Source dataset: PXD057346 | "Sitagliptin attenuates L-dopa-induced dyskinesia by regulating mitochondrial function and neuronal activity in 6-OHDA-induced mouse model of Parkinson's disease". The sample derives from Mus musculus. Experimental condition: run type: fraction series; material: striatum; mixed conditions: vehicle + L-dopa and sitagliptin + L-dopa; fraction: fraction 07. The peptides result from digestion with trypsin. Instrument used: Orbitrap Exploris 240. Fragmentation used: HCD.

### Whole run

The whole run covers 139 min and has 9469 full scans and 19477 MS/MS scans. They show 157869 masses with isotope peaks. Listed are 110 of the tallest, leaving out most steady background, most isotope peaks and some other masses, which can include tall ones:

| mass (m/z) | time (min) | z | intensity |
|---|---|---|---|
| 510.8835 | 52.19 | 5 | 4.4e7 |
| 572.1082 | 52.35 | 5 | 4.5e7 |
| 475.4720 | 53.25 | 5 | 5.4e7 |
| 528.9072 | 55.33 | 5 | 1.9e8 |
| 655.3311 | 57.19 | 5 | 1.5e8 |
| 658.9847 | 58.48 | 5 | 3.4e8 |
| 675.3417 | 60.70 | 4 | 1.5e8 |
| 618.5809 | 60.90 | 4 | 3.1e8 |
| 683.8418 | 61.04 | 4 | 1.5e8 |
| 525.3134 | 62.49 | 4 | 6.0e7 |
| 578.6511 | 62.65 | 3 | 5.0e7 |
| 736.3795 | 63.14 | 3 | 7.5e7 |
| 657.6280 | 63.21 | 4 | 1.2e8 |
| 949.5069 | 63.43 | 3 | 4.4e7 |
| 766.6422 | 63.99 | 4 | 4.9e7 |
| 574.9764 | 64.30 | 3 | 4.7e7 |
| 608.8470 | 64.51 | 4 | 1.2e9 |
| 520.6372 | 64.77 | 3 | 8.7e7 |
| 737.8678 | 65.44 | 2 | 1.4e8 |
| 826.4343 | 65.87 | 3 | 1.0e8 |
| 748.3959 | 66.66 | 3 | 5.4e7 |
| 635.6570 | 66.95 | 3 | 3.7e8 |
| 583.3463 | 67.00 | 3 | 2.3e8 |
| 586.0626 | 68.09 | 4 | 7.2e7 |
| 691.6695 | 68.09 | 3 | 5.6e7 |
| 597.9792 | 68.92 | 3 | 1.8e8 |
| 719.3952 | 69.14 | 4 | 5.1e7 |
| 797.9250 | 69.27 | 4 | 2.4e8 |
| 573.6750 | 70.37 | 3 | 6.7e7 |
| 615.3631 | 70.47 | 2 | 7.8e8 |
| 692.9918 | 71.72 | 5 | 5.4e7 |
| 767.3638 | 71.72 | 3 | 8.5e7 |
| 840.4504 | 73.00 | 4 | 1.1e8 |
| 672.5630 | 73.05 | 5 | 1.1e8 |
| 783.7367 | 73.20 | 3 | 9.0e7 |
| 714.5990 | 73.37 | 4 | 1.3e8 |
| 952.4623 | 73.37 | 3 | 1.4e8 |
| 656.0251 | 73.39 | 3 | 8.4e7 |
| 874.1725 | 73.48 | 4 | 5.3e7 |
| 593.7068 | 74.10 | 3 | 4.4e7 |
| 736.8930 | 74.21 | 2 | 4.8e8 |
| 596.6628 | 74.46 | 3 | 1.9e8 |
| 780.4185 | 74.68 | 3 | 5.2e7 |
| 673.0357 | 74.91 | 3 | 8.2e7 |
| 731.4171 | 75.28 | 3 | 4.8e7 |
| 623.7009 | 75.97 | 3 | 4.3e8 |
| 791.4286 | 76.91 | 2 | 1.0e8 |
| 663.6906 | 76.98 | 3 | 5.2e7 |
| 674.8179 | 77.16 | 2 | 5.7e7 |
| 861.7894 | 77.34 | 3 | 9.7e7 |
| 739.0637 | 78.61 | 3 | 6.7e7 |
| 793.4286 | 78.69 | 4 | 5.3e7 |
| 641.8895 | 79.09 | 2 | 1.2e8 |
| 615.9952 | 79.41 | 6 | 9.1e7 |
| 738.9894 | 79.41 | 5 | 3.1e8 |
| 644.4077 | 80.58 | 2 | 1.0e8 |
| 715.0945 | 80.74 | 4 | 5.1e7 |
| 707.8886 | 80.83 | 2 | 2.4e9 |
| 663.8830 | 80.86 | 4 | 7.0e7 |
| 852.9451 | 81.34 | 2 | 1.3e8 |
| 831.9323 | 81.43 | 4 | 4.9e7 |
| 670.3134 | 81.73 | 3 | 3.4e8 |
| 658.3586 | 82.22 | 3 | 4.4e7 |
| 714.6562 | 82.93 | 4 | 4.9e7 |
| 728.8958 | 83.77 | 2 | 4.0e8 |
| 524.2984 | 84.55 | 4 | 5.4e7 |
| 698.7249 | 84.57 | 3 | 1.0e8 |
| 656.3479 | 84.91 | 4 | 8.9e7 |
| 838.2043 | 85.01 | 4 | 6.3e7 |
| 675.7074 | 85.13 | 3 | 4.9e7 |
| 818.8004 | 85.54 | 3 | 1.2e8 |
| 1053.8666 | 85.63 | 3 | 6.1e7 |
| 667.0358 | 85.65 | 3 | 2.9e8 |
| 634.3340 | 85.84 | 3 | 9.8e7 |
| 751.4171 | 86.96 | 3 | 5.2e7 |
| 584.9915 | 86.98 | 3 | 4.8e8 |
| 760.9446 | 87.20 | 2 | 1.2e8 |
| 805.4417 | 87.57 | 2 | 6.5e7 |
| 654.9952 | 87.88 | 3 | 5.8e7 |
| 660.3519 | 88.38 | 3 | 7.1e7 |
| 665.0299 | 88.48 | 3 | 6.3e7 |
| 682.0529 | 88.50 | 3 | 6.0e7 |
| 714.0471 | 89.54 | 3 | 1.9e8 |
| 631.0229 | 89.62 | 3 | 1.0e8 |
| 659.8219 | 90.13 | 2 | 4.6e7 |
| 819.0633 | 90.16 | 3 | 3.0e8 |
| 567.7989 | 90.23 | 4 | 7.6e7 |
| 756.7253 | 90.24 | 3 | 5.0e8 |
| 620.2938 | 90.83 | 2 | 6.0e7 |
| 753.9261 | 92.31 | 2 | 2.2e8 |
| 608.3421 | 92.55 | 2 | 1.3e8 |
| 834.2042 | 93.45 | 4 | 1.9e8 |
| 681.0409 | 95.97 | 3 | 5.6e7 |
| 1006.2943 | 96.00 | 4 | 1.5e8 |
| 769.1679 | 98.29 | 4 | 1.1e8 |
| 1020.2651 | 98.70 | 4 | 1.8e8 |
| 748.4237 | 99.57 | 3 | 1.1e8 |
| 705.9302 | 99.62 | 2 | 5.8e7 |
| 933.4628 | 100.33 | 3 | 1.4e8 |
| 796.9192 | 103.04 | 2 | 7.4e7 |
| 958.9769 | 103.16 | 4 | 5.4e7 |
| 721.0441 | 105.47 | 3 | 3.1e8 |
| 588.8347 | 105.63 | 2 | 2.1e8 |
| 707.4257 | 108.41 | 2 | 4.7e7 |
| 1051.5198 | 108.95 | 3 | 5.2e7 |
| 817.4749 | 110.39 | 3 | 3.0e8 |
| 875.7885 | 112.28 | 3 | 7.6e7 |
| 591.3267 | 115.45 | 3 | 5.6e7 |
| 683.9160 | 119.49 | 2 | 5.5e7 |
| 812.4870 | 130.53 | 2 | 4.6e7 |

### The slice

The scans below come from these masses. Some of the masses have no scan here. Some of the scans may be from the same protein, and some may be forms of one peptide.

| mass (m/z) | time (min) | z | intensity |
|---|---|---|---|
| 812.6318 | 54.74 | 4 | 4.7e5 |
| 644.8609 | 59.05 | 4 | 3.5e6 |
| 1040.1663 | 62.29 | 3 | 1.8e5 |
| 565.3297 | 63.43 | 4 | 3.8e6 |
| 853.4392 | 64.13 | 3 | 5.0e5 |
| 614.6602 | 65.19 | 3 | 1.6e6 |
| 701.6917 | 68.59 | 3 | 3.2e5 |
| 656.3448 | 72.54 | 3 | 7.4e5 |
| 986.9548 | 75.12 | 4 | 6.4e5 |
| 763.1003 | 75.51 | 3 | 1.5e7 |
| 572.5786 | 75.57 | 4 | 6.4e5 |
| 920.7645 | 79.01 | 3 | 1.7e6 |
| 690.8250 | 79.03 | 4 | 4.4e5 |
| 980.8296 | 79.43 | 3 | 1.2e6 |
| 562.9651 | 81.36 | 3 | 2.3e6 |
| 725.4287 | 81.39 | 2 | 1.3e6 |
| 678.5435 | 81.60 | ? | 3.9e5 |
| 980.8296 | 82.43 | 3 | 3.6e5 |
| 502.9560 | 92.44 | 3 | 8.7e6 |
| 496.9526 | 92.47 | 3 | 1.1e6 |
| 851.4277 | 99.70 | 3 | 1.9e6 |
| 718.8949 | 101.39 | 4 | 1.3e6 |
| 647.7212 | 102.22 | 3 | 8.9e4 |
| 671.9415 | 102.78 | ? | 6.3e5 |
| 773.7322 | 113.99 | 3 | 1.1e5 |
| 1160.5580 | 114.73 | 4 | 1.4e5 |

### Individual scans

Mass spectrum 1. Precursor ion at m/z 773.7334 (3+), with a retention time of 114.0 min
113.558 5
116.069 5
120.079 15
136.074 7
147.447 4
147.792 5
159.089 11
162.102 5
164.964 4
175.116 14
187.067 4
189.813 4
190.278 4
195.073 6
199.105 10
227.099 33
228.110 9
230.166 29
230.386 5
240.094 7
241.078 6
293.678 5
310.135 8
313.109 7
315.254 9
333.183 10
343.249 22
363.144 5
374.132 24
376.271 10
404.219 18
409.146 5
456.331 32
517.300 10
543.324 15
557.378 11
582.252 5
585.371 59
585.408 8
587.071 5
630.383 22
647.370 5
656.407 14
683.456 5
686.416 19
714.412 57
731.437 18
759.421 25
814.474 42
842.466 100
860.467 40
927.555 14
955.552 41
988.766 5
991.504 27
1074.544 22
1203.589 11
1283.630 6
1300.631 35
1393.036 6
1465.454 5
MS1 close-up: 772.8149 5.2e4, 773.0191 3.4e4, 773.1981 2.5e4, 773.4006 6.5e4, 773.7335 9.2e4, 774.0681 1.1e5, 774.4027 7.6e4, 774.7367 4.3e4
Potential peptides:
1. [TMT6plex]-LLEEQLPEM[Oxidation]MTELLASAR: 0.95
From: CBP80/20-dependent translation initiation factor (Ctif, Q6PEE2)
Ion assignments: 175.116 y1 | 199.105 internal PE-28 | 227.099 internal PE | 230.166 tag ion | 315.254 a1 | 333.183 y3 | 343.249 b1 | 374.132 internal PEM[Oxidation] | 404.219 y4 | 456.331 b2 | 517.300 y5 | 557.378 a3 | 585.371 b3 | 630.383 y6 | 686.416 a4 | 714.412 b4 | 759.421 y7 | 814.474 a5 | 842.466 b5 | 860.467 y8 | 927.555 a6 | 955.552 b6 | 991.504 y9 | 1074.544 y10-64 | 1203.589 y11-64 | 1300.631 y12-64

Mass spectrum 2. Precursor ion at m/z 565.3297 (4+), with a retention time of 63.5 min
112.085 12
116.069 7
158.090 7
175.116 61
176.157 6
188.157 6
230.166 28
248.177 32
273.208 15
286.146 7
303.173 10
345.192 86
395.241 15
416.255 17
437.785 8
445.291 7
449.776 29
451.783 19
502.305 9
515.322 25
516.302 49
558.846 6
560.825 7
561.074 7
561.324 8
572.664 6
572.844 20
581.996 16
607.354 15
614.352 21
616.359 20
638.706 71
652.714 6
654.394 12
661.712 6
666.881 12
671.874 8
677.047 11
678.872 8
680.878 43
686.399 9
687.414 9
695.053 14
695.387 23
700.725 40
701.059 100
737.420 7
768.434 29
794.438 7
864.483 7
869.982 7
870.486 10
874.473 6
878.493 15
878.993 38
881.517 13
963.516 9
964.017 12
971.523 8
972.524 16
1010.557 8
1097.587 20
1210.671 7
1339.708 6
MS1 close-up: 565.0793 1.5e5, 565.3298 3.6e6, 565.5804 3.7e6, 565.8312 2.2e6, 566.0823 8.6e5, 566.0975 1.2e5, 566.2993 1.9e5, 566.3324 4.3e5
Potential peptides:
1. [TMT6plex]-N[Deamidated]SK[TMT6plex]IEISELNRVIQR: 0.99
From: Keratin, type II cytoskeletal 1 (KRT1, P04264, Homo sapiens) (or a close relative), a common contaminant
Ion assignments: 112.085 imm(R-17) | 158.090 y1-17 | 175.116 y1 | 230.166 tag ion | 286.146 y2-17 | 303.173 y2 | 345.192 b1 | 395.241 b3^2+ | 416.255 y3 | 445.291 internal SK[TMT6plex] | 449.776 y7^2+ | 451.783 b4^2+ | 515.322 y4 | 516.302 b5^2+ | 560.825 precursor-18^4+ | 561.074 precursor-17^4+ | 561.324 precursor-17^4+ 13C | 572.844 b6^2+ | 581.996 b11^3+ | 607.354 b7-18^2+ | 614.352 y10^2+ | 616.359 b7^2+ | 638.706 y14^3+ | 652.714 b13^3+ | 654.394 y5-17 | 671.874 b8-18^2+ | 678.872 y11^2+ | 680.878 b8^2+ | 687.414 internal SK[TMT6plex]IE | 737.420 b9^2+ | 768.434 y6-17 | 794.438 b10^2+ | 881.517 y7-17 | 1010.557 y8-17 | 1097.587 y9-17 | 1210.671 y10-17 | 1339.708 y11-17

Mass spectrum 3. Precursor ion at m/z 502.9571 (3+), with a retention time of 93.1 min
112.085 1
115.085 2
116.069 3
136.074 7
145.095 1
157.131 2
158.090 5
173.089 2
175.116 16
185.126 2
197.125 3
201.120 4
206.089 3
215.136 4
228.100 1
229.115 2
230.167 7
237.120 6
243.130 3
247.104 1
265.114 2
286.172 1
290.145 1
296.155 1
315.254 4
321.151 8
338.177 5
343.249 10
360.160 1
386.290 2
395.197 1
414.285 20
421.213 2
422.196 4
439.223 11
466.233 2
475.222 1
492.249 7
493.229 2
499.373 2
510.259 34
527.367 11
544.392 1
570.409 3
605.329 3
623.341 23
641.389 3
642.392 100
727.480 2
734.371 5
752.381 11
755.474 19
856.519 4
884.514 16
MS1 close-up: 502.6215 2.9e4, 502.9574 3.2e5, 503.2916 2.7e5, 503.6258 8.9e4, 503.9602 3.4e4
Potential peptides:
1. [TMT6plex]-LALDLEIATYR: 0.75
2. [TMT6plex]-LALDIEIATYR: 0.25
I/L variants: identical fragment masses.
From: Keratin, type II cytoskeletal 1 (KRT1, P04264, Homo sapiens) (or a close relative), a common contaminant
Ion assignments (best match): 112.085 imm(R-17) | 136.074 imm(Y) | 145.095 internal AT-28 | 157.131 internal AL-28 | 158.090 y1-17 | 173.089 internal AT | 175.116 y1 | 185.126 internal AL | 201.120 internal LD-28 | 215.136 internal LE-28 | 229.115 internal LD | 230.167 tag ion | 237.120 internal TY-28 | 243.130 internal LE | 247.104 internal TY-18 | 265.114 internal TY | 286.172 internal IAT | 315.254 a1 | 321.151 y2-17 | 338.177 y2 | 343.249 b1 | 386.290 a2 | 414.285 b2 | 421.213 y3-18 | 422.196 y3-17 | 439.223 y3 | 492.249 y4-18 | 493.229 y4-17 | 499.373 a3 | 510.259 y4 | 527.367 b3 | 605.329 y5-18 | 623.341 y5 | 642.392 b4 | 727.480 a5 | 734.371 y6-18 | 752.381 y6 | 755.474 b5 | 856.519 a6 | 884.514 b6

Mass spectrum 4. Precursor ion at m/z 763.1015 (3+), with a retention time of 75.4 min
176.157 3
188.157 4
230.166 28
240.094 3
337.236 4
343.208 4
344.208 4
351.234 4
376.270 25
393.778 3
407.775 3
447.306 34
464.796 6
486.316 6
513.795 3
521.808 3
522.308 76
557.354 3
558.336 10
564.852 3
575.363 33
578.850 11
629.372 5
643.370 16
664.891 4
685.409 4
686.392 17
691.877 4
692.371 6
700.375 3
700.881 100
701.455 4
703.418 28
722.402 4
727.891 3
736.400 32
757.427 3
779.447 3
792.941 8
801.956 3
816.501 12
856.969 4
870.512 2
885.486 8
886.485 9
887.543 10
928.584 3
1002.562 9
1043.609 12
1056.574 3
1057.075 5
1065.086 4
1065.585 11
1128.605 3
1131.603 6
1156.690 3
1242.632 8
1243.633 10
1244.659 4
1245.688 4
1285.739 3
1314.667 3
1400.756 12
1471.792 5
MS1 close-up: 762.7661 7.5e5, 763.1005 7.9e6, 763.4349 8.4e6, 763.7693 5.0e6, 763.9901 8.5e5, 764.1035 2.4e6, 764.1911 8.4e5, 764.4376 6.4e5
Potential peptides:
1. [TMT6plex]-NK[TMT6plex]LNDLEDALQQAK[TMT6plex]: 0.99
From: Keratin, type II cytoskeletal 1 (KRT1, P04264, Homo sapiens) (or a close relative), a common contaminant
Ion assignments: 230.166 tag ion | 344.208 b1 | 351.234 b2^2+ | 376.270 y1 | 407.775 b3^2+ | 447.306 y2 | 464.796 b4^2+ | 513.795 b5-17^2+ | 522.308 b5^2+ | 557.354 y3-18 | 558.336 y3-17 | 575.363 y3 | 578.850 b6^2+ | 643.370 b7^2+ | 685.409 y4-18 | 686.392 y4-17 | 691.877 b8-18^2+ | 692.371 b8-17^2+ | 700.881 b8^2+ | 701.455 b2 | 703.418 y4 | 727.891 b9-17^2+ | 736.400 b9^2+ | 757.427 precursor-17^3+ | 792.941 b10^2+ | 816.501 y5 | 856.969 b11^2+ | 870.512 y6-17 | 887.543 y6 | 928.584 b4 | 1002.562 y7 | 1043.609 b5 | 1131.603 y8 | 1156.690 b6 | 1285.739 b7 | 1400.756 b8 | 1471.792 b9

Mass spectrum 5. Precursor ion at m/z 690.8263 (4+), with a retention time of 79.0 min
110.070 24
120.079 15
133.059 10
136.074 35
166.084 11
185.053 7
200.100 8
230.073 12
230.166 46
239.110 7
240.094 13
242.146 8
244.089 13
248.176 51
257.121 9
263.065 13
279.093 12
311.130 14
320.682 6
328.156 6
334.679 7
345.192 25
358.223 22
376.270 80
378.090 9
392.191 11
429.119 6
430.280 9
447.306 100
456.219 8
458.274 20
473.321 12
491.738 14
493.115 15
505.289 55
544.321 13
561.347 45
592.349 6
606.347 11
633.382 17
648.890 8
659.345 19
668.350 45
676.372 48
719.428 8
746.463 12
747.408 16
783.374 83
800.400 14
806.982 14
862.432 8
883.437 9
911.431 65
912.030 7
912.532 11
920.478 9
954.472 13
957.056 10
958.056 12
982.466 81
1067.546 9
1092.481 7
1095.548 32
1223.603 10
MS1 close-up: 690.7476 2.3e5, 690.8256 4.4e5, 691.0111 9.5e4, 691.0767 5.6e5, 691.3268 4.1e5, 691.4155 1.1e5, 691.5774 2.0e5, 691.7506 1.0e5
Potential peptides:
1. [TMT6plex]-QFYDQALQQAVM[Oxidation]DDDAN[Deamidated]NAK[TMT6plex]: 0.98
From: CD81 antigen (Cd81, P35762)
Ion assignments: 120.079 imm(F) | 136.074 imm(Y) | 200.100 internal QA | 230.073 internal N[Deamidated]N | 230.166 tag ion | 242.146 internal LQ | 244.089 internal DQ | 257.121 internal QQ | 263.065 internal M[Oxidation]D | 279.093 internal YD | 328.156 internal QQA | 358.223 b1 | 376.270 y1 | 378.090 internal M[Oxidation]DD | 430.280 y2-17 | 447.306 y2 | 493.115 internal M[Oxidation]DDD | 505.289 b2 | 544.321 y3-17 | 561.347 y3 | 659.345 y4-17 | 668.350 b3 | 676.372 y4 | 747.408 y5 | 783.374 b4 | 862.432 y6 | 883.437 a5 | 911.431 b5 | 954.472 a6 | 982.466 b6 | 1092.481 y8 | 1095.548 b7 | 1223.603 b8

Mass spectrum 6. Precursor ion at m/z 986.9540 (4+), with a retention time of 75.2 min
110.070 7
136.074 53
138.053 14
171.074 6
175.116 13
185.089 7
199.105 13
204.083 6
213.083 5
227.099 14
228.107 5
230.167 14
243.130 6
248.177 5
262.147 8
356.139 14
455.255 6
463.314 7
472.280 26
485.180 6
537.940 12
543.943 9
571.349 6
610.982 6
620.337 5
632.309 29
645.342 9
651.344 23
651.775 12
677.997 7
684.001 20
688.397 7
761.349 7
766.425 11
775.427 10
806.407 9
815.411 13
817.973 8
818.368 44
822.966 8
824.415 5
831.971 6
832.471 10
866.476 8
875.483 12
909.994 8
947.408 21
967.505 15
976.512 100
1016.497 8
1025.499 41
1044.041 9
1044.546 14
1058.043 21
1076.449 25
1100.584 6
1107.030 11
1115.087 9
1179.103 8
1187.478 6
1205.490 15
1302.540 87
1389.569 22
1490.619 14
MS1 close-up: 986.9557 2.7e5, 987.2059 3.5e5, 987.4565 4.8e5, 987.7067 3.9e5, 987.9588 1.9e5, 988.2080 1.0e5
Potential peptides:
1. [TMT6plex]-RK[TMT6plex]IS[Phospho]SESFSSLSSDYLETSPEEEGEC[Carbamidomethyl]PLSR: 0.90
2. [TMT6plex]-RK[TMT6plex]ISS[Phospho]ESFSSLSSDYLETSPEEEGEC[Carbamidomethyl]PLSR: 0.05
The peaks do not settle the modification site.
From: Guanylate cyclase soluble subunit alpha-2 (Gucy1a2, F8VQK3)
Ion assignments (best match): 136.074 imm(Y) | 175.116 y1 | 185.089 internal SP | 199.105 internal PE-28 | 227.099 internal PE | 230.167 tag ion | 243.130 internal LE | 262.147 y2 | 356.139 internal PEE | 455.255 y4-17 | 463.314 b4-98^2+ | 472.280 y4 | 485.180 internal PEEE | 571.349 b6-98^2+ | 620.337 b6^2+ | 632.309 y5 | 651.775 y11^2+ | 684.001 b14^3+ | 688.397 b8-98^2+ | 761.349 y6 | 775.427 b10-98^2+ | 815.411 b10-18^2+ | 818.368 y7 | 824.415 b10^2+ | 831.971 b11-98^2+ | 832.471 b11-98^2+ 13C | 875.483 b12-98^2+ | 947.408 y8 | 976.512 b14-98^2+ | 1016.497 b14-18^2+ | 1025.499 b14^2+ | 1058.043 b15-98^2+ | 1076.449 y9 | 1107.030 b15^2+ | 1179.103 b17-98^2+ | 1187.478 y10-18 | 1205.490 y10 | 1302.540 y11 | 1389.569 y12 | 1490.619 y13

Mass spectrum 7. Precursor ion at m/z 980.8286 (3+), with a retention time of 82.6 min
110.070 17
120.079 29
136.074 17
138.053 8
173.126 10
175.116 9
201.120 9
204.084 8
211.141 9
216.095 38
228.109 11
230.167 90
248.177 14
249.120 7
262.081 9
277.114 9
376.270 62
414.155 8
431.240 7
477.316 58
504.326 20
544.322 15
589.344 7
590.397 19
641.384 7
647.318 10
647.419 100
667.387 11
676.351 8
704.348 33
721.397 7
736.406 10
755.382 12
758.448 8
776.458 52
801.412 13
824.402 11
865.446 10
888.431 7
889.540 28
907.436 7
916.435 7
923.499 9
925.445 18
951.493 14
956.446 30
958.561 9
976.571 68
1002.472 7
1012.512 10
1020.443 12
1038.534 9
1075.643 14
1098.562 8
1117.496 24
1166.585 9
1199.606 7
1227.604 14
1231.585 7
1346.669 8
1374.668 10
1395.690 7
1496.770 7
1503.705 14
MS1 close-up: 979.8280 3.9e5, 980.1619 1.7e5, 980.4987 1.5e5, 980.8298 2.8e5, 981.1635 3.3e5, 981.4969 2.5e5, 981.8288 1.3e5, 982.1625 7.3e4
Potential peptides:
1. [TMT6plex]-NSLC[Carbamidomethyl]PSGGN[Deamidated]ILTPLLQQDC[Carbamidomethyl]HQK[TMT6plex] picked at isotope +1: 0.80
2. something else: 0.20
From: CD81 antigen (Cd81, P35762), if the peptide is right
Ion assignments: 110.070 imm(H) | 230.167 tag ion | 376.270 y1 | 431.240 b2 | 504.326 y2 | 544.322 b3 | 641.384 y3 | 676.351 a4 | 704.348 b4 | 888.431 b6 | 916.435 y5 | 1002.472 b8 | 1117.496 b9

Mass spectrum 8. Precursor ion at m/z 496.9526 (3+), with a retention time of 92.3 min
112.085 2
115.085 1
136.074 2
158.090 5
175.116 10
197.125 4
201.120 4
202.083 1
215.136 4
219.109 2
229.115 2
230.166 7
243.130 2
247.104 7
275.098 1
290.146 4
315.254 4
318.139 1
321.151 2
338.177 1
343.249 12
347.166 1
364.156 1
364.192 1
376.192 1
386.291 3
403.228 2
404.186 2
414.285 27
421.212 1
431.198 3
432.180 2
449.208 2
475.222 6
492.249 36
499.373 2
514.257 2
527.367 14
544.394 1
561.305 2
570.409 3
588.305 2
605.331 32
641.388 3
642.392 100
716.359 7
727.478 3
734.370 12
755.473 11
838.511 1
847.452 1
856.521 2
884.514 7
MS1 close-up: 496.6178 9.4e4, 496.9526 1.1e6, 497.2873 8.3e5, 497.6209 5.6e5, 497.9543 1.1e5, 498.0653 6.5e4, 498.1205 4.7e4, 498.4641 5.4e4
Potential peptides:
1. [TMT6plex]-LALDLEIAT[Dehydrated]YR: 0.80
2. [TMT6plex]-LALDIEIAT[Dehydrated]YR: 0.10
I/L variants: identical fragment masses.
From: Keratin, type II cytoskeletal 1 (KRT1, P04264, Homo sapiens) (or a close relative), a common contaminant
Ion assignments (best match): 112.085 imm(R-17) | 136.074 imm(Y) | 158.090 y1-17 | 175.116 y1 | 201.120 internal LD-28 | 215.136 internal LE-28 | 219.109 internal T[Dehydrated]Y-28 | 229.115 internal LD | 230.166 tag ion | 243.130 internal LE | 247.104 internal T[Dehydrated]Y | 315.254 a1 | 318.139 internal AT[Dehydrated]Y | 321.151 y2-17 | 338.177 y2 | 343.249 b1 | 386.291 a2 | 404.186 y3-17 | 414.285 b2 | 421.212 y3 | 475.222 y4-17 | 492.249 y4 | 499.373 a3 | 527.367 b3 | 588.305 y5-17 | 605.331 y5 | 642.392 b4 | 716.359 y6-18 | 727.478 a5 | 734.370 y6 | 755.473 b5 | 847.452 y7 | 856.521 a6 | 884.514 b6

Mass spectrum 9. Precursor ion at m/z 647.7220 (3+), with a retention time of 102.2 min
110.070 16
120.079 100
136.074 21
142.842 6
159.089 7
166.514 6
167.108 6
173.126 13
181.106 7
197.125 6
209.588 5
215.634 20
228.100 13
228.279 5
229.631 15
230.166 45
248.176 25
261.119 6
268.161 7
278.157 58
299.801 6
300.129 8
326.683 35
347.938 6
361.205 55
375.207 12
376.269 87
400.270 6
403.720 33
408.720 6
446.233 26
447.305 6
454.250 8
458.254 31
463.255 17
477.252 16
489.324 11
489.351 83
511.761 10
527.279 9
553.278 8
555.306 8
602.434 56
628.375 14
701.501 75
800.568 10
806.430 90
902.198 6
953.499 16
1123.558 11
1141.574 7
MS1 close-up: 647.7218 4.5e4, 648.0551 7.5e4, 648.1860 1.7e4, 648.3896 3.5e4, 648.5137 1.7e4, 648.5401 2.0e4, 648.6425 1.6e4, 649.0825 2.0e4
Potential peptides:
1. [TMT6plex]-MPPPPGFSTVVLLK[TMT6plex]: 0.90
From: E3 ubiquitin-protein ligase ZNF598 (Znf598, Q80YR4)
Ion assignments: 120.079 imm(F) | 230.166 tag ion | 361.205 b1 | 376.269 y1 | 446.233 internal PPPPG | 458.254 b2 | 489.351 y2 | 555.306 b3 | 602.434 y3 | 701.501 y4 | 800.568 y5 | 806.430 b6 | 953.499 b7 | 1123.558 b9-18 | 1141.574 b9

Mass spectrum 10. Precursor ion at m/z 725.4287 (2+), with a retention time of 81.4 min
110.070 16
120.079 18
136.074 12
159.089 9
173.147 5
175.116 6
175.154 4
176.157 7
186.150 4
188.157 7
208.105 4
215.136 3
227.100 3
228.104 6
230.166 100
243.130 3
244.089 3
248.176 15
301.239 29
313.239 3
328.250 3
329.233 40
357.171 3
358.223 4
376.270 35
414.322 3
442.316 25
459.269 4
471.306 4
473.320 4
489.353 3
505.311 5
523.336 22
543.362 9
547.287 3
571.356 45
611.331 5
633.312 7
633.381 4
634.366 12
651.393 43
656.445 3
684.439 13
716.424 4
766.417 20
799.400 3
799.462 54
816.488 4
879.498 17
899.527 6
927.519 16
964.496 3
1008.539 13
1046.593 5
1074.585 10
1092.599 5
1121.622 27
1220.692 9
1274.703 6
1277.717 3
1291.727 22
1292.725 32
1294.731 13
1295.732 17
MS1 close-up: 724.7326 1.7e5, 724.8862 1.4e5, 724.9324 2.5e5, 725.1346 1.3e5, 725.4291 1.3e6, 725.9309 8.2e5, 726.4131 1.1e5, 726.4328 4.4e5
Potential peptides:
1. [TMT6plex]-VLELDQFK[TMT6plex]: 0.99
From: X-ray repair cross-complementing protein 6 (Xrcc6, P23475)
Ion assignments: 120.079 imm(F) | 215.136 internal LE-28 | 230.166 tag ion | 243.130 internal LE | 244.089 internal DQ | 301.239 a1 | 329.233 b1 | 357.171 internal LDQ | 376.270 y1 | 414.322 a2 | 442.316 b2 | 523.336 y2 | 543.362 a3 | 571.356 b3 | 633.381 y3-18 | 634.366 y3-17 | 651.393 y3 | 656.445 a4 | 684.439 b4 | 716.424 precursor-18^2+ | 766.417 y4 | 799.462 b5 | 879.498 y5 | 899.527 a6 | 927.519 b6 | 1008.539 y6 | 1046.593 a7 | 1074.585 b7 | 1121.622 y7

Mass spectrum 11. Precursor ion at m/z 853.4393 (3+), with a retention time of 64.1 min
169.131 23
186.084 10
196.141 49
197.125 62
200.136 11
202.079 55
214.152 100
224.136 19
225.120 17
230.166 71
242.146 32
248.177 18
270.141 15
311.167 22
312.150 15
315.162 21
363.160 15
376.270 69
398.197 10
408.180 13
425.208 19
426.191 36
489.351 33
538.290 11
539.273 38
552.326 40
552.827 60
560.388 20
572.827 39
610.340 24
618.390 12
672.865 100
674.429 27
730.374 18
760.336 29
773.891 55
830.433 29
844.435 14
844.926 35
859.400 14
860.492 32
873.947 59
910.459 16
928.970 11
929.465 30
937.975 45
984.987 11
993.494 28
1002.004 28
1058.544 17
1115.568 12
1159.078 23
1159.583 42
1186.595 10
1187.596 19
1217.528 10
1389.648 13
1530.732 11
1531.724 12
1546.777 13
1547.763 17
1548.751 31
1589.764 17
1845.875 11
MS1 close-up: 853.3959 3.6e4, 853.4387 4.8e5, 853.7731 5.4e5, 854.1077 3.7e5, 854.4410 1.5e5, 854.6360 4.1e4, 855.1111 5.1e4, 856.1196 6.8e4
Potential peptides:
1. QISNLQQSISDAEQRGENALK[TMT6plex]: 0.99
From: Keratin, type II cytoskeletal 1 (KRT1, P04264, Homo sapiens) (or a close relative), a common contaminant
Ion assignments: 186.084 internal NA | 202.079 internal SN | 214.152 a2 | 224.136 b2-18 | 225.120 b2-17 | 230.166 tag ion | 242.146 b2 | 311.167 b3-18 | 312.150 b3-17 | 315.162 internal ISN | 376.270 y1 | 425.208 b4-18 | 426.191 b4-17 | 489.351 y2 | 538.290 b5-18 | 539.273 b5-17 | 560.388 y3 | 572.827 y8^2+ | 672.865 y10^2+ | 674.429 y4 | 730.374 y11^2+ | 773.891 y12^2+ | 830.433 y13^2+ | 860.492 y6 | 873.947 y14^2+ | 928.970 y15-18^2+ | 929.465 y15-17^2+ | 937.975 y15^2+ | 993.494 y16-17^2+ | 1002.004 y16^2+ | 1058.544 y17^2+ | 1115.568 y18^2+ | 1159.078 y19^2+ | 1159.583 y19^2+ 13C | 1546.777 y12

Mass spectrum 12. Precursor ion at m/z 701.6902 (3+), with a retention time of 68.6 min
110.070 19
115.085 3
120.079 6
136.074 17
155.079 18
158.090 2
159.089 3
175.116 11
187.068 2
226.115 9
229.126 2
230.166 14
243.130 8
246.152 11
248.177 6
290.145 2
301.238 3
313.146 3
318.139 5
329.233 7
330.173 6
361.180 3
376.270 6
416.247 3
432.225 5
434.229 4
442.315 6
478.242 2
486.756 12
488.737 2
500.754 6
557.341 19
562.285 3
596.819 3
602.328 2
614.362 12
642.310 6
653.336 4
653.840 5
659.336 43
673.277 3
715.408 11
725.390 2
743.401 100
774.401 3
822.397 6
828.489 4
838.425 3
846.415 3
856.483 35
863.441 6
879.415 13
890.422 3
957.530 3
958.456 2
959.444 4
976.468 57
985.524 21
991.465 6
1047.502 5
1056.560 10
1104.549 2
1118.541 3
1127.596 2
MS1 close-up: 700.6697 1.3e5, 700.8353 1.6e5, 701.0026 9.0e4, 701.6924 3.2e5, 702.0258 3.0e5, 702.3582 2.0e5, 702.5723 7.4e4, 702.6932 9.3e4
Potential peptides:
1. [TMT6plex]-VLDGELEAAPGYPQSTAR: 0.99
From: Matrix metalloproteinase-17 (Mmp17, Q9R0S3)
Ion assignments: 136.074 imm(Y) | 155.079 internal PG | 158.090 y1-17 | 175.116 y1 | 187.068 internal GE | 226.115 internal PQ | 229.126 y2-17 | 230.166 tag ion | 243.130 internal EL | 246.152 y2 | 301.238 a1 | 313.146 internal PQS | 318.139 internal PGY | 329.233 b1 | 330.173 y6^2+ | 434.229 y4 | 442.315 b2 | 488.737 y9^2+ | 557.341 b3 | 562.285 y5 | 614.362 b4 | 642.310 y6-17 | 659.336 y6 | 715.408 a5 | 725.390 b5-18 | 743.401 b5 | 822.397 y7 | 828.489 a6 | 856.483 b6 | 879.415 y8 | 957.530 a7 | 958.456 y9-18 | 959.444 y9-17 | 976.468 y9 | 985.524 b7 | 1047.502 y10 | 1056.560 b8 | 1118.541 y11 | 1127.596 b9

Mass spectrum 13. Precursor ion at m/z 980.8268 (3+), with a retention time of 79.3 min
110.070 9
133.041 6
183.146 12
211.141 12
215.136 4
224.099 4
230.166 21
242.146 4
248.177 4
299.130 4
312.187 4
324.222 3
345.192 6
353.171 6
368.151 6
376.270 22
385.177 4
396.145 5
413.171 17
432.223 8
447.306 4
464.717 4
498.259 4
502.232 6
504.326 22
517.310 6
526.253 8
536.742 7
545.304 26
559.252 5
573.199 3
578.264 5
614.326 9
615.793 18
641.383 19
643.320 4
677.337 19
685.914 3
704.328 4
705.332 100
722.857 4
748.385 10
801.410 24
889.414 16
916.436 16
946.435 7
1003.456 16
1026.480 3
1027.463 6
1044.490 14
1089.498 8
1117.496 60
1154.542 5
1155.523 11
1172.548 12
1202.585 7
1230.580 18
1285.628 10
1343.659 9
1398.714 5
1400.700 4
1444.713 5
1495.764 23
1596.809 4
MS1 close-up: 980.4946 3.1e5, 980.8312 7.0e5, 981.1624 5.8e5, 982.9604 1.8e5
Potential peptides:
1. [TMT6plex]-N[Deamidated]SLC[Carbamidomethyl]PSGGNILTPLLQQDC[Carbamidomethyl]HQK[TMT6plex] picked at isotope +1: 0.90
From: CD81 antigen (Cd81, P35762)
Ion assignments: 110.070 imm(H) | 133.041 imm(C(cam)) | 183.146 internal PL-28 | 211.141 internal PL | 215.136 internal LT | 230.166 tag ion | 242.146 internal LQ | 299.130 internal PSGG | 312.187 internal LTP | 324.222 internal PLL | 345.192 b1 | 376.270 y1 | 413.171 internal PSGGN | 432.223 b2 | 504.326 y2 | 517.310 a3 | 526.253 internal PSGGNI | 545.304 b3 | 578.264 y7-17^2+ | 641.383 y3 | 643.320 y8^2+ | 677.337 a4 | 705.332 b4 | 748.385 y10^2+ | 801.410 y4 | 889.414 b6 | 916.436 y5 | 946.435 b7 | 1003.456 b8 | 1026.480 y6-18 | 1027.463 y6-17 | 1044.490 y6 | 1089.498 a9 | 1117.496 b9 | 1154.542 y7-18 | 1155.523 y7-17 | 1172.548 y7 | 1202.585 a10 | 1230.580 b10 | 1285.628 y8 | 1343.659 b11 | 1398.714 y9 | 1444.713 b12 | 1495.764 y10 | 1596.809 y11

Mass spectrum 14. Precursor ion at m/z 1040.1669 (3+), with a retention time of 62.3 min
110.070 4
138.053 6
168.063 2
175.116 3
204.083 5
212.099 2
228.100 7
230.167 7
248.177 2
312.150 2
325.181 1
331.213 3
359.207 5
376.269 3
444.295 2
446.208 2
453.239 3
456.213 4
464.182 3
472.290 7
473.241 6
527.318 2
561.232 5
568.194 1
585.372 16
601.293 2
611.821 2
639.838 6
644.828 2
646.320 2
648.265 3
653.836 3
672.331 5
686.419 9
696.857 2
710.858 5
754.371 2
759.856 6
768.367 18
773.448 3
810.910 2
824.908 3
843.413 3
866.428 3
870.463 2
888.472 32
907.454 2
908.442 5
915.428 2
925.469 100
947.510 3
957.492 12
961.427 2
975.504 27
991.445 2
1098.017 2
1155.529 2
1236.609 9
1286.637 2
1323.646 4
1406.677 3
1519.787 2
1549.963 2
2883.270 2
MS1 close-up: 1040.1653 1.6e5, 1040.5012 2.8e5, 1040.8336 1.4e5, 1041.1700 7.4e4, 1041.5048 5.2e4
Potential peptides:
1. [TMT6plex]-ELLTSDSPPHNDIM[Oxidation]SPVDPGVAQPNSR: 0.99
From: Forkhead box protein O1 (Foxo1, Q9R1E0)
Ion assignments: 110.070 imm(H) | 175.116 y1 | 212.099 internal PN | 230.167 tag ion | 312.150 internal PVD | 325.181 internal PGVA | 331.213 a1 | 359.207 b1 | 444.295 a2 | 446.208 internal PPHN | 453.239 internal PGVAQ | 456.213 y4-17 | 464.182 internal PHND | 472.290 b2 | 473.241 y4 | 561.232 internal PPHND | 585.372 b3 | 601.293 y5 | 644.828 b10-18^2+ | 653.836 b10^2+ | 672.331 y6 | 686.419 b4 | 710.858 b11^2+ | 754.371 y7-17 | 759.856 b12-17^2+ | 768.367 b12^2+ | 773.448 b5 | 824.908 b13^2+ | 870.463 b6-18 | 888.472 b6 | 907.454 y9-18 | 908.442 y9-17 | 925.469 y9 | 947.510 a7 | 957.492 b7-18 | 975.504 b7 | 1236.609 y12 | 1323.646 y13 | 1406.677 y14-64

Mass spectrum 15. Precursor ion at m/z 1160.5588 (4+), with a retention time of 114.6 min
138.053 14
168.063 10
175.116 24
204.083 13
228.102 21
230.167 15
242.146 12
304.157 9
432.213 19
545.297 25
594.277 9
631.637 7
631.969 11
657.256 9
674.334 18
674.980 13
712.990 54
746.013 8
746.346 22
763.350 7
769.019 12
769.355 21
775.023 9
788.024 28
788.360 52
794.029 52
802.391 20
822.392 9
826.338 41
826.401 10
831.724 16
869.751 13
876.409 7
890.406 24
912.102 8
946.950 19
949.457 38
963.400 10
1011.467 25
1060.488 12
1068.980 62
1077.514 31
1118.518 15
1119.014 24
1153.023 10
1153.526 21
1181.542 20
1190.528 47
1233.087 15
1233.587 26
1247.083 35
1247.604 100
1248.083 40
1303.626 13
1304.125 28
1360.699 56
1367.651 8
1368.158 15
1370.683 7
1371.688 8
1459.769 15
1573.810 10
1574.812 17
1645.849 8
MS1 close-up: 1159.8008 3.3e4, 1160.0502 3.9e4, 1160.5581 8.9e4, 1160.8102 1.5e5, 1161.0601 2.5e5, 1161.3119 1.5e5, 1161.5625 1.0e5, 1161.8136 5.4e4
Potential peptides:
1. [TMT6plex]-C[Carbamidomethyl]SYADHSNK[TMT6plex]EEIEDVSGILQC[Carbamidomethyl]TANVLGLQFQEIQER: 0.99
From: Guanylate cyclase soluble subunit alpha-2 (Gucy1a2, F8VQK3)
Ion assignments: 175.116 y1 | 230.167 tag ion | 242.146 internal LQ | 304.157 y2 | 432.213 y3 | 545.297 y4 | 631.637 b12^3+ | 631.969 b12^3+ 13C | 674.334 y5 | 712.990 b14^3+ | 746.013 b15^3+ | 775.023 b16^3+ | 794.029 b17^3+ | 802.391 y6 | 831.724 b18^3+ | 890.406 b11^2+ | 912.102 b20^3+ | 946.950 b12^2+ | 949.457 y7 | 963.400 b6 | 1011.467 b13^2+ | 1060.488 y8-17 | 1068.980 b14^2+ | 1077.514 y8 | 1118.518 b15^2+ | 1119.014 b15^2+ 13C | 1153.023 b16-18^2+ | 1153.526 b16-17^2+ | 1181.542 b17-18^2+ | 1247.083 b18^2+ | 1303.626 b19^2+ | 1304.125 b19^2+ 13C | 1360.699 y11 | 1367.651 b20^2+ | 1368.158 b20^2+ 13C | 1459.769 y12 | 1573.810 y13 | 1574.812 y13 13C

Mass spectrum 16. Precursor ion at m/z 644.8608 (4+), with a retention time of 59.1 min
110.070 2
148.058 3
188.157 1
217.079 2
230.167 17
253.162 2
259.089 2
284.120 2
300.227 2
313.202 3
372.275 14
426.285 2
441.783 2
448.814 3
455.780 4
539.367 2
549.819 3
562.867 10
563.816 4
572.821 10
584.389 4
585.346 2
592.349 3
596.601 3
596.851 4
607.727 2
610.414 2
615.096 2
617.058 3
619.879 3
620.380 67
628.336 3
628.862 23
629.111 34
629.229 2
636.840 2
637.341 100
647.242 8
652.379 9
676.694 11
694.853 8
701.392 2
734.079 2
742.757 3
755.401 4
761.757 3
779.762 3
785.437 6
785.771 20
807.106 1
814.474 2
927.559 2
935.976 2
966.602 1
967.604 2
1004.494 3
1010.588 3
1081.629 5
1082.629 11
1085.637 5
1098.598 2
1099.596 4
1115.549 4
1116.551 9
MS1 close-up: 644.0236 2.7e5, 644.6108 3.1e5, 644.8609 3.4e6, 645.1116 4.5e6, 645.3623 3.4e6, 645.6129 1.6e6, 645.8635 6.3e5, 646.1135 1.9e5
Potential peptides:
1. [TMT6plex]-M[Oxidation]ILK[TMT6plex]IDDIRK[TMT6plex]PGESEE: 0.90
From: T-complex protein 1 subunit epsilon (Cct5, P80316)
Ion assignments: 148.058 y1 | 230.167 tag ion | 259.089 y2-18 | 284.120 internal PGE | 426.285 b2-64 | 539.367 b3-64 | 628.336 y9-18^2+ | 628.862 precursor-64^4+ | 629.111 precursor-64^4+ 13C | 629.229 y6-18 | 637.341 y9^2+ | 647.242 y6 | 652.379 b7^2+ | 694.853 y10^2+ | 701.392 internal K[TMT6plex]IDD | 734.079 y15^3+ | 1004.494 y7

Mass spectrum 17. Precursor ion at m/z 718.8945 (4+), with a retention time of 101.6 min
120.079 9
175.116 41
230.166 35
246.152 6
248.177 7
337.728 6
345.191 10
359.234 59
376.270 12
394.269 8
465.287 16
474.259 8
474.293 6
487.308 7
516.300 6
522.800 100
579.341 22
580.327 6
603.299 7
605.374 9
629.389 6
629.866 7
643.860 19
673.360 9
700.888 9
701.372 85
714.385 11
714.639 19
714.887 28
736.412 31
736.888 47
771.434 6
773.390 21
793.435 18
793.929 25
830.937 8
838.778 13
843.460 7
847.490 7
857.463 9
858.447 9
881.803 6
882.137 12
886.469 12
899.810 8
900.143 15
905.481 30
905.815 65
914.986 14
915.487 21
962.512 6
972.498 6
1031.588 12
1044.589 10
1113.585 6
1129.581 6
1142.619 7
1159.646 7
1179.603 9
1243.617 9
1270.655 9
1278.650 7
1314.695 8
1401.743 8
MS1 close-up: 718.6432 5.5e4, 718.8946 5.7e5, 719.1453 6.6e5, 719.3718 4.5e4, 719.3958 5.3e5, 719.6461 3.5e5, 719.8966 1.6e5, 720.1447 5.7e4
Potential peptides:
1. [TMT6plex]-N[Deamidated]K[TMT6plex]LNDLEDALQQAK[TMT6plex]EDLAR: 0.90
2. [TMT6plex]-NK[TMT6plex]LN[Deamidated]DLEDALQQAK[TMT6plex]EDLAR: 0.10
The peaks do not settle the modification site.
From: Keratin, type II cytoskeletal 1 (KRT1, P04264, Homo sapiens) (or a close relative), a common contaminant
Ion assignments (best match): 175.116 y1 | 230.166 tag ion | 246.152 y2 | 345.191 b1 | 359.234 y3 | 465.287 b4^2+ | 474.259 y4 | 516.300 y7^2+ | 522.800 b5^2+ | 579.341 b6^2+ | 580.327 y8^2+ | 603.299 y5 | 643.860 b7^2+ | 673.360 internal AK[TMT6plex]ED | 701.372 b8^2+ | 714.385 precursor-18^4+ | 714.639 precursor-17^4+ | 714.887 precursor-17^4+ 13C | 736.412 y11^2+ | 736.888 b9^2+ | 793.435 b10^2+ | 793.929 y12^2+ | 838.778 b16^3+ | 843.460 y18^3+ | 857.463 b11^2+ | 858.447 y13^2+ | 914.986 y14^2+ | 915.487 y14^2+ 13C | 972.498 y15^2+ | 1031.588 y7 | 1044.589 b5 | 1142.619 y8-17 | 1159.646 y8 | 1401.743 b8

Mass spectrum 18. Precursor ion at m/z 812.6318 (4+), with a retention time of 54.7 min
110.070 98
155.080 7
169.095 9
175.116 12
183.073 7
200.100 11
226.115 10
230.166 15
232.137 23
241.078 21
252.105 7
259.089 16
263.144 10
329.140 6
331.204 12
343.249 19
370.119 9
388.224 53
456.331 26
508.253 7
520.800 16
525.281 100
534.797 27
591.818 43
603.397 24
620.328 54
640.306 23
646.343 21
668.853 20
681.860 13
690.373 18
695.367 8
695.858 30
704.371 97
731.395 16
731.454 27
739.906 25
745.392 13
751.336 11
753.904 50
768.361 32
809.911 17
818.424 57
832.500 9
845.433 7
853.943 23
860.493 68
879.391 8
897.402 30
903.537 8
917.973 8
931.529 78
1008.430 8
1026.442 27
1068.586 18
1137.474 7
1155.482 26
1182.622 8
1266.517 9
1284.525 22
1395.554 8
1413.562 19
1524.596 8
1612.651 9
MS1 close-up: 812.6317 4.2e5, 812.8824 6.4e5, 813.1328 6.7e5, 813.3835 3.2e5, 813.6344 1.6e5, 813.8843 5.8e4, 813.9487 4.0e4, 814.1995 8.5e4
Potential peptides:
1. [TMT6plex]-LLFQEAHNGPAVEAQEEEEEQDHGVGR: 0.99
From: Serine/threonine-protein kinase TAO1 (Taok1, Q5F2E8)
Ion assignments: 110.070 imm(H) | 155.080 internal GP | 169.095 internal PA | 175.116 y1 | 200.100 internal AQ | 226.115 internal GPA | 230.166 tag ion | 232.137 y2 | 241.078 internal EE-18 | 252.105 internal HN | 259.089 internal EE | 263.144 y5^2+ | 329.140 internal QEA | 331.204 y3 | 343.249 b1 | 388.224 y4 | 456.331 b2 | 508.253 y5-17 | 525.281 y5 | 534.797 b7^2+ | 591.818 b8^2+ | 603.397 b3 | 620.328 b9^2+ | 640.306 y6 | 668.853 b10^2+ | 695.367 b11-18^2+ | 695.858 b11-17^2+ | 704.371 b11^2+ | 731.454 b4 | 745.392 b12-17^2+ | 751.336 y7-17 | 753.904 b12^2+ | 768.361 y7 | 809.911 b13-17^2+ | 818.424 b13^2+ | 832.500 a5 | 845.433 b14-17^2+ | 853.943 b14^2+ | 860.493 b5 | 879.391 y8-18 | 897.402 y8 | 903.537 a6 | 917.973 b15^2+ | 931.529 b6 | 1008.430 y9-18 | 1026.442 y9 | 1068.586 b7 | 1137.474 y10-18 | 1155.482 y10 | 1182.622 b8 | 1266.517 y11-18 | 1284.525 y11 | 1395.554 y12-18 | 1413.562 y12 | 1524.596 y13-17 | 1612.651 y14

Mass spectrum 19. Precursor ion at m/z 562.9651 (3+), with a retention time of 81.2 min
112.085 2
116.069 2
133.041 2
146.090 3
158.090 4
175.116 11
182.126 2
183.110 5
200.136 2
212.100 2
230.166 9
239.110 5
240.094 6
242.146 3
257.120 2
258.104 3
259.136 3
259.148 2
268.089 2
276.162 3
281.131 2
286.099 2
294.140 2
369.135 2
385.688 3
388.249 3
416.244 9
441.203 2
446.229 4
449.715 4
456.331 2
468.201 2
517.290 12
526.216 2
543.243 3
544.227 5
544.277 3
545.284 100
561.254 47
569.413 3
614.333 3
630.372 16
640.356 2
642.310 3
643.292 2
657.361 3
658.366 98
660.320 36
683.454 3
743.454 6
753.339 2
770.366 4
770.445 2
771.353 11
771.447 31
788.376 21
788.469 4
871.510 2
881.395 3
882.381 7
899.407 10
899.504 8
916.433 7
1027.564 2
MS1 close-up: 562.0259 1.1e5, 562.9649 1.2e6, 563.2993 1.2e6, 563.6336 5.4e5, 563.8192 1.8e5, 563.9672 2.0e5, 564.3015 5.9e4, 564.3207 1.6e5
Potential peptides:
1. [TMT6plex]-WELLQQVDTS[Dehydrated]TR: 0.40
2. [TMT6plex]-WELLQQVDT[Dehydrated]STR: 0.40
3. [TMT6plex]-WELLQQVD[Dehydrated]TSTR: 0.10
The peaks do not settle the modification site.
From: Keratin, type II cytoskeletal 1 (KRT1, P04264, Homo sapiens) (or a close relative), a common contaminant
Ion assignments (best match): 112.085 imm(R-17) | 158.090 y1-17 | 175.116 y1 | 230.166 tag ion | 242.146 internal LQ | 257.120 internal QQ | 259.136 y2-17 | 268.089 internal DTS[Dehydrated]-18 | 276.162 y2 | 281.131 y5^2+ | 286.099 internal DTS[Dehydrated] | 385.688 y7-18^2+ | 388.249 a1 | 416.244 b1 | 446.229 y4 | 449.715 y8-18^2+ | 517.290 a2 | 543.243 y5-18 | 544.227 y5-17 | 545.284 b2 | 561.254 y5 | 630.372 a3 | 640.356 b3-18 | 642.310 y6-18 | 643.292 y6-17 | 658.366 b3 | 660.320 y6 | 743.454 a4 | 770.366 y7-18 | 771.353 y7-17 | 771.447 b4 | 788.376 y7 | 871.510 a5 | 899.407 y8-17 | 899.504 b5 | 916.433 y8 | 1027.564 b6

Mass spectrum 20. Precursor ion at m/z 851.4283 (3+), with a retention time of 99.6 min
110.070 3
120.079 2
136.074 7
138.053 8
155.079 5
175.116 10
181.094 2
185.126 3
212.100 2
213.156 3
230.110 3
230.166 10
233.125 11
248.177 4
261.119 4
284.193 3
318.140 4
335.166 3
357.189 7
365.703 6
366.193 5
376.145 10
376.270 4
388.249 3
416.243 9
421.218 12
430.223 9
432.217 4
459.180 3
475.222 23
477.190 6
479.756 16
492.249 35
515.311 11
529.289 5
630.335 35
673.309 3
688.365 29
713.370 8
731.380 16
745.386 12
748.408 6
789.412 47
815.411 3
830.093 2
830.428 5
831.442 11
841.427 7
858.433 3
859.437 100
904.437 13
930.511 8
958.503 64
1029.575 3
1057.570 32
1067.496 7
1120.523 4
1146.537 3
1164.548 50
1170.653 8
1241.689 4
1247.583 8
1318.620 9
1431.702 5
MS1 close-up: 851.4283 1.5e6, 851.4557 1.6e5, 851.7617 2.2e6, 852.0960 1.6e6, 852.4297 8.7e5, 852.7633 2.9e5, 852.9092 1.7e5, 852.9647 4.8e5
Potential peptides:
1. [TMT6plex]-WVDTQVVLAM[Oxidation]PYDTPVPGYR: 0.99
From: Glycogen phosphorylase, muscle form (Pygm, Q9WUB3)
Ion assignments: 136.074 imm(Y) | 155.079 internal PG | 175.116 y1 | 185.126 internal LA | 212.100 internal TQ-18 | 213.156 internal VL | 230.110 internal TQ | 230.166 tag ion | 233.125 internal PY-28 | 261.119 internal PY | 284.193 internal VLA | 318.140 internal PGY | 376.145 internal PYD | 388.249 a1 | 416.243 b1 | 475.222 y4-17 | 477.190 internal PYDT | 492.249 y4 | 515.311 b2 | 630.335 b3 | 673.309 internal PYDTPV | 688.365 y6 | 713.370 b4-18 | 731.380 b4 | 789.412 y7 | 830.093 precursor-64^3+ | 830.428 precursor-64^3+ 13C | 831.442 a5 | 841.427 b5-18 | 859.437 b5 | 904.437 y8 | 930.511 a6 | 958.503 b6 | 1029.575 a7 | 1057.570 b7 | 1067.496 y9 | 1146.537 y10-18 | 1164.548 y10 | 1170.653 b8 | 1241.689 b9 | 1247.583 y11-64 | 1318.620 y12-64 | 1431.702 y13-64

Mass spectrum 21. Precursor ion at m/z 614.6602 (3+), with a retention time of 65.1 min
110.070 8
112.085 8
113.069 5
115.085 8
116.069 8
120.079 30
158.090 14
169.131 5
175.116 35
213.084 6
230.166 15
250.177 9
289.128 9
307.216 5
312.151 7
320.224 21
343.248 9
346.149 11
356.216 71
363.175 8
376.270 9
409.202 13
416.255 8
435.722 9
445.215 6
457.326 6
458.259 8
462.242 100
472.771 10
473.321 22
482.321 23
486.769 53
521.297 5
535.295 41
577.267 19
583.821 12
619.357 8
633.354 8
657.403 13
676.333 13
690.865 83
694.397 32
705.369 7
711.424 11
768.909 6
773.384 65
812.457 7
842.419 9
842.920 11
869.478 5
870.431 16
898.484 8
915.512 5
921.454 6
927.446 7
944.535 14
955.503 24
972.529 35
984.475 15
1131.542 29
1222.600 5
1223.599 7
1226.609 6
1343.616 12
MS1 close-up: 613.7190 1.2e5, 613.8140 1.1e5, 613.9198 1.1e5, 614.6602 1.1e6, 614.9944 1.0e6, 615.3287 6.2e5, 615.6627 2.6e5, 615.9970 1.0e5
Potential peptides:
1. [TMT6plex]-LRPDFGGPPVDVGMR: 0.99
From: Gamma-aminobutyric acid receptor subunit beta-1 (Gabrb1, P50571)
Ion assignments: 112.085 imm(R-17) | 120.079 imm(F) | 158.090 y1-17 | 175.116 y1 | 213.084 internal PD | 230.166 tag ion | 250.177 b2^2+ | 289.128 y2-17 | 312.151 internal PVD | 343.248 b1 | 346.149 y3-17 | 356.216 b4^2+ | 363.175 y3 | 409.202 internal PPVD | 435.722 y8^2+ | 445.215 y4-17 | 458.259 b6^2+ | 462.242 y4 | 482.321 b2-17 | 486.769 b7^2+ | 535.295 b8^2+ | 577.267 y5 | 583.821 b9^2+ | 633.354 b10^2+ | 676.333 y6 | 690.865 b11^2+ | 694.397 b4-17 | 711.424 b4 | 768.909 b13^2+ | 773.384 y7 | 870.431 y8 | 898.484 b6-17 | 915.512 b6 | 944.535 a7 | 955.503 b7-17 | 972.529 b7 | 984.475 y10 | 1131.542 y11 | 1343.616 y13

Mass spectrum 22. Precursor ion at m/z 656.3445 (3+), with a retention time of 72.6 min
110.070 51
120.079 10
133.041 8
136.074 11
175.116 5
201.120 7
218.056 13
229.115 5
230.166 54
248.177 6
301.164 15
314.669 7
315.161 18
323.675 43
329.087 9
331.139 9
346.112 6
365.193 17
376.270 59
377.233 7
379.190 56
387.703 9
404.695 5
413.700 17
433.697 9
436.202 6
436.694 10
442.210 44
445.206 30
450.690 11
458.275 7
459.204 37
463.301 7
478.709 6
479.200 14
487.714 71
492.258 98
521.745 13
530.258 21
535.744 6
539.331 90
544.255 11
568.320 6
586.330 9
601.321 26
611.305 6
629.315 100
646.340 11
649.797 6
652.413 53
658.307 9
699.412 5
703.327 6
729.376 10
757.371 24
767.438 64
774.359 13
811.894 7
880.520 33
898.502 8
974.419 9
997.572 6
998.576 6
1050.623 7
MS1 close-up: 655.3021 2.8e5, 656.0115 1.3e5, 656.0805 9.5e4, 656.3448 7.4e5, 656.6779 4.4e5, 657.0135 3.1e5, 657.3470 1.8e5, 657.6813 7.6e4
Potential peptides:
1. [TMT6plex]-FDHQC[Carbamidomethyl]GLLDIYK[TMT6plex]: 0.99
From: Guanylate cyclase soluble subunit alpha-2 (Gucy1a2, F8VQK3)
Ion assignments: 110.070 imm(H) | 120.079 imm(F) | 133.041 imm(C(cam)) | 136.074 imm(Y) | 201.120 internal LD-28 | 218.056 internal C[Carbamidomethyl]G | 229.115 internal LD | 230.166 tag ion | 315.161 b3^2+ | 331.139 internal C[Carbamidomethyl]GL | 346.112 internal QC[Carbamidomethyl]G | 376.270 y1 | 377.233 b1 | 379.190 b4^2+ | 450.690 b5-17^2+ | 459.204 b5^2+ | 478.709 b6-18^2+ | 479.200 b6-17^2+ | 487.714 b6^2+ | 492.258 b2 | 535.744 b7-17^2+ | 539.331 y2 | 544.255 b7^2+ | 601.321 a3 | 611.305 b3-18 | 629.315 b3 | 649.797 b9-17^2+ | 652.413 y3 | 658.307 b9^2+ | 729.376 y10-18^2+ | 757.371 b4 | 767.438 y4 | 880.520 y5 | 974.419 b6 | 1050.623 y7

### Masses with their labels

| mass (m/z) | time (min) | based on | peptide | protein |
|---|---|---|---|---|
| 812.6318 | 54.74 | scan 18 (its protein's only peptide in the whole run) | [TMT6plex]-LLFQEAHNGPAVEAQEEEEEQDHGVGR | Taok1 (rests on one peptide) |
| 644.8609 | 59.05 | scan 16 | [TMT6plex]-M[Oxidation]ILK[TMT6plex]IDDIRK[TMT6plex]PGESEE | Cct5 |
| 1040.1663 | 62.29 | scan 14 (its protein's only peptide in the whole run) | [TMT6plex]-ELLTSDSPPHNDIM[Oxidation]SPVDPGVAQPNSR | Foxo1 (rests on one peptide) |
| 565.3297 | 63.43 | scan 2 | [TMT6plex]-N[Deamidated]SK[TMT6plex]IEISELNRVIQR | KRT1 of Homo sapiens (or a close relative), a contaminant |
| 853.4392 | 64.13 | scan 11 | QISNLQQSISDAEQRGENALK[TMT6plex] | KRT1 of Homo sapiens (or a close relative), a contaminant |
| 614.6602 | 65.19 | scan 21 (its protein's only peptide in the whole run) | [TMT6plex]-LRPDFGGPPVDVGMR | Gabrb1 (rests on one peptide) |
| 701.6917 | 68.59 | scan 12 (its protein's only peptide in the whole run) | [TMT6plex]-VLDGELEAAPGYPQSTAR | Mmp17 (rests on one peptide) |
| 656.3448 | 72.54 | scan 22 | [TMT6plex]-FDHQC[Carbamidomethyl]GLLDIYK[TMT6plex] | Gucy1a2 |
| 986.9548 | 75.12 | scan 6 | [TMT6plex]-RK[TMT6plex]IS[Phospho]SESFSSLSSDYLETSPEEEGEC[Carbamidomethyl]PLSR (site uncertain) | Gucy1a2 |
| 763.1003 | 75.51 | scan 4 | [TMT6plex]-NK[TMT6plex]LNDLEDALQQAK[TMT6plex] | KRT1 of Homo sapiens (or a close relative), a contaminant |
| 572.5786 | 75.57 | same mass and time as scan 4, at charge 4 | [TMT6plex]-NK[TMT6plex]LNDLEDALQQAK[TMT6plex] | KRT1 of Homo sapiens (or a close relative), a contaminant |
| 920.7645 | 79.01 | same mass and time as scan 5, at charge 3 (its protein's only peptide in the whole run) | [TMT6plex]-QFYDQALQQAVM[Oxidation]DDDAN[Deamidated]NAK[TMT6plex] | Cd81 (rests on one peptide) |
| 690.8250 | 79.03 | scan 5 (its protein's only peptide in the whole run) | [TMT6plex]-QFYDQALQQAVM[Oxidation]DDDAN[Deamidated]NAK[TMT6plex] | Cd81 (rests on one peptide) |
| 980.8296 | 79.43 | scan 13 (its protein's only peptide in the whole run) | [TMT6plex]-N[Deamidated]SLC[Carbamidomethyl]PSGGNILTPLLQQDC[Carbamidomethyl]HQK[TMT6plex] picked at isotope +1 | Cd81 (rests on one peptide) |
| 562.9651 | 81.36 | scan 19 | [TMT6plex]-WELLQQVDTS[Dehydrated]TR (site uncertain) | KRT1 of Homo sapiens (or a close relative), a contaminant |
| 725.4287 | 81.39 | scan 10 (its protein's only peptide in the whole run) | [TMT6plex]-VLELDQFK[TMT6plex] | Xrcc6 (rests on one peptide) |
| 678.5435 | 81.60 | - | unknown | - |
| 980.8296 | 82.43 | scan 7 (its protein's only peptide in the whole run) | [TMT6plex]-NSLC[Carbamidomethyl]PSGGN[Deamidated]ILTPLLQQDC[Carbamidomethyl]HQK[TMT6plex] picked at isotope +1 (uncertain) | Cd81, if the peptide is right (rests on one peptide) |
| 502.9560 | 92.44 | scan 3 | [TMT6plex]-LALDLEIATYR (I or L uncertain) | KRT1 of Homo sapiens (or a close relative), a contaminant |
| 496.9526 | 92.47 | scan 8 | [TMT6plex]-LALDLEIAT[Dehydrated]YR (I or L uncertain) | KRT1 of Homo sapiens (or a close relative), a contaminant |
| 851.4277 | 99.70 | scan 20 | [TMT6plex]-WVDTQVVLAM[Oxidation]PYDTPVPGYR | Pygm |
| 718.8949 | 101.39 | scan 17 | [TMT6plex]-N[Deamidated]K[TMT6plex]LNDLEDALQQAK[TMT6plex]EDLAR (site uncertain) | KRT1 of Homo sapiens (or a close relative), a contaminant |
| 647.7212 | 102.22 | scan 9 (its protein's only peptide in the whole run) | [TMT6plex]-MPPPPGFSTVVLLK[TMT6plex] | Znf598 (rests on one peptide) |
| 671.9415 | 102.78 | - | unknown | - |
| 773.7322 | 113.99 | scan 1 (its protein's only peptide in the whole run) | [TMT6plex]-LLEEQLPEM[Oxidation]MTELLASAR | Ctif (rests on one peptide) |
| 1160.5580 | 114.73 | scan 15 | [TMT6plex]-C[Carbamidomethyl]SYADHSNK[TMT6plex]EEIEDVSGILQC[Carbamidomethyl]TANVLGLQFQEIQER | Gucy1a2 |

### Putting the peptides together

- Scans 2, 3, 4, 8, 11, 17 and 19: 6 peptides of Keratin, type II cytoskeletal 1 (KRT1, P04264, Homo sapiens), a common contaminant. These scans cover residues 212-223, 393-407, 418-438, 442-460 and 473-483 of its 644 residues. 1 of the peptides could also come from a close relative.
- Scans 5 and 13: 2 peptides of CD81 antigen (Cd81, P35762). These scans cover residues 125-144 and 172-193 of its 236 residues. Scan 7 may belong here too.
- Scans 6, 15 and 22: 3 peptides of Guanylate cyclase soluble subunit alpha-2 (Gucy1a2, F8VQK3). These scans cover residues 4-33, 135-170 and 551-562 of its 730 residues.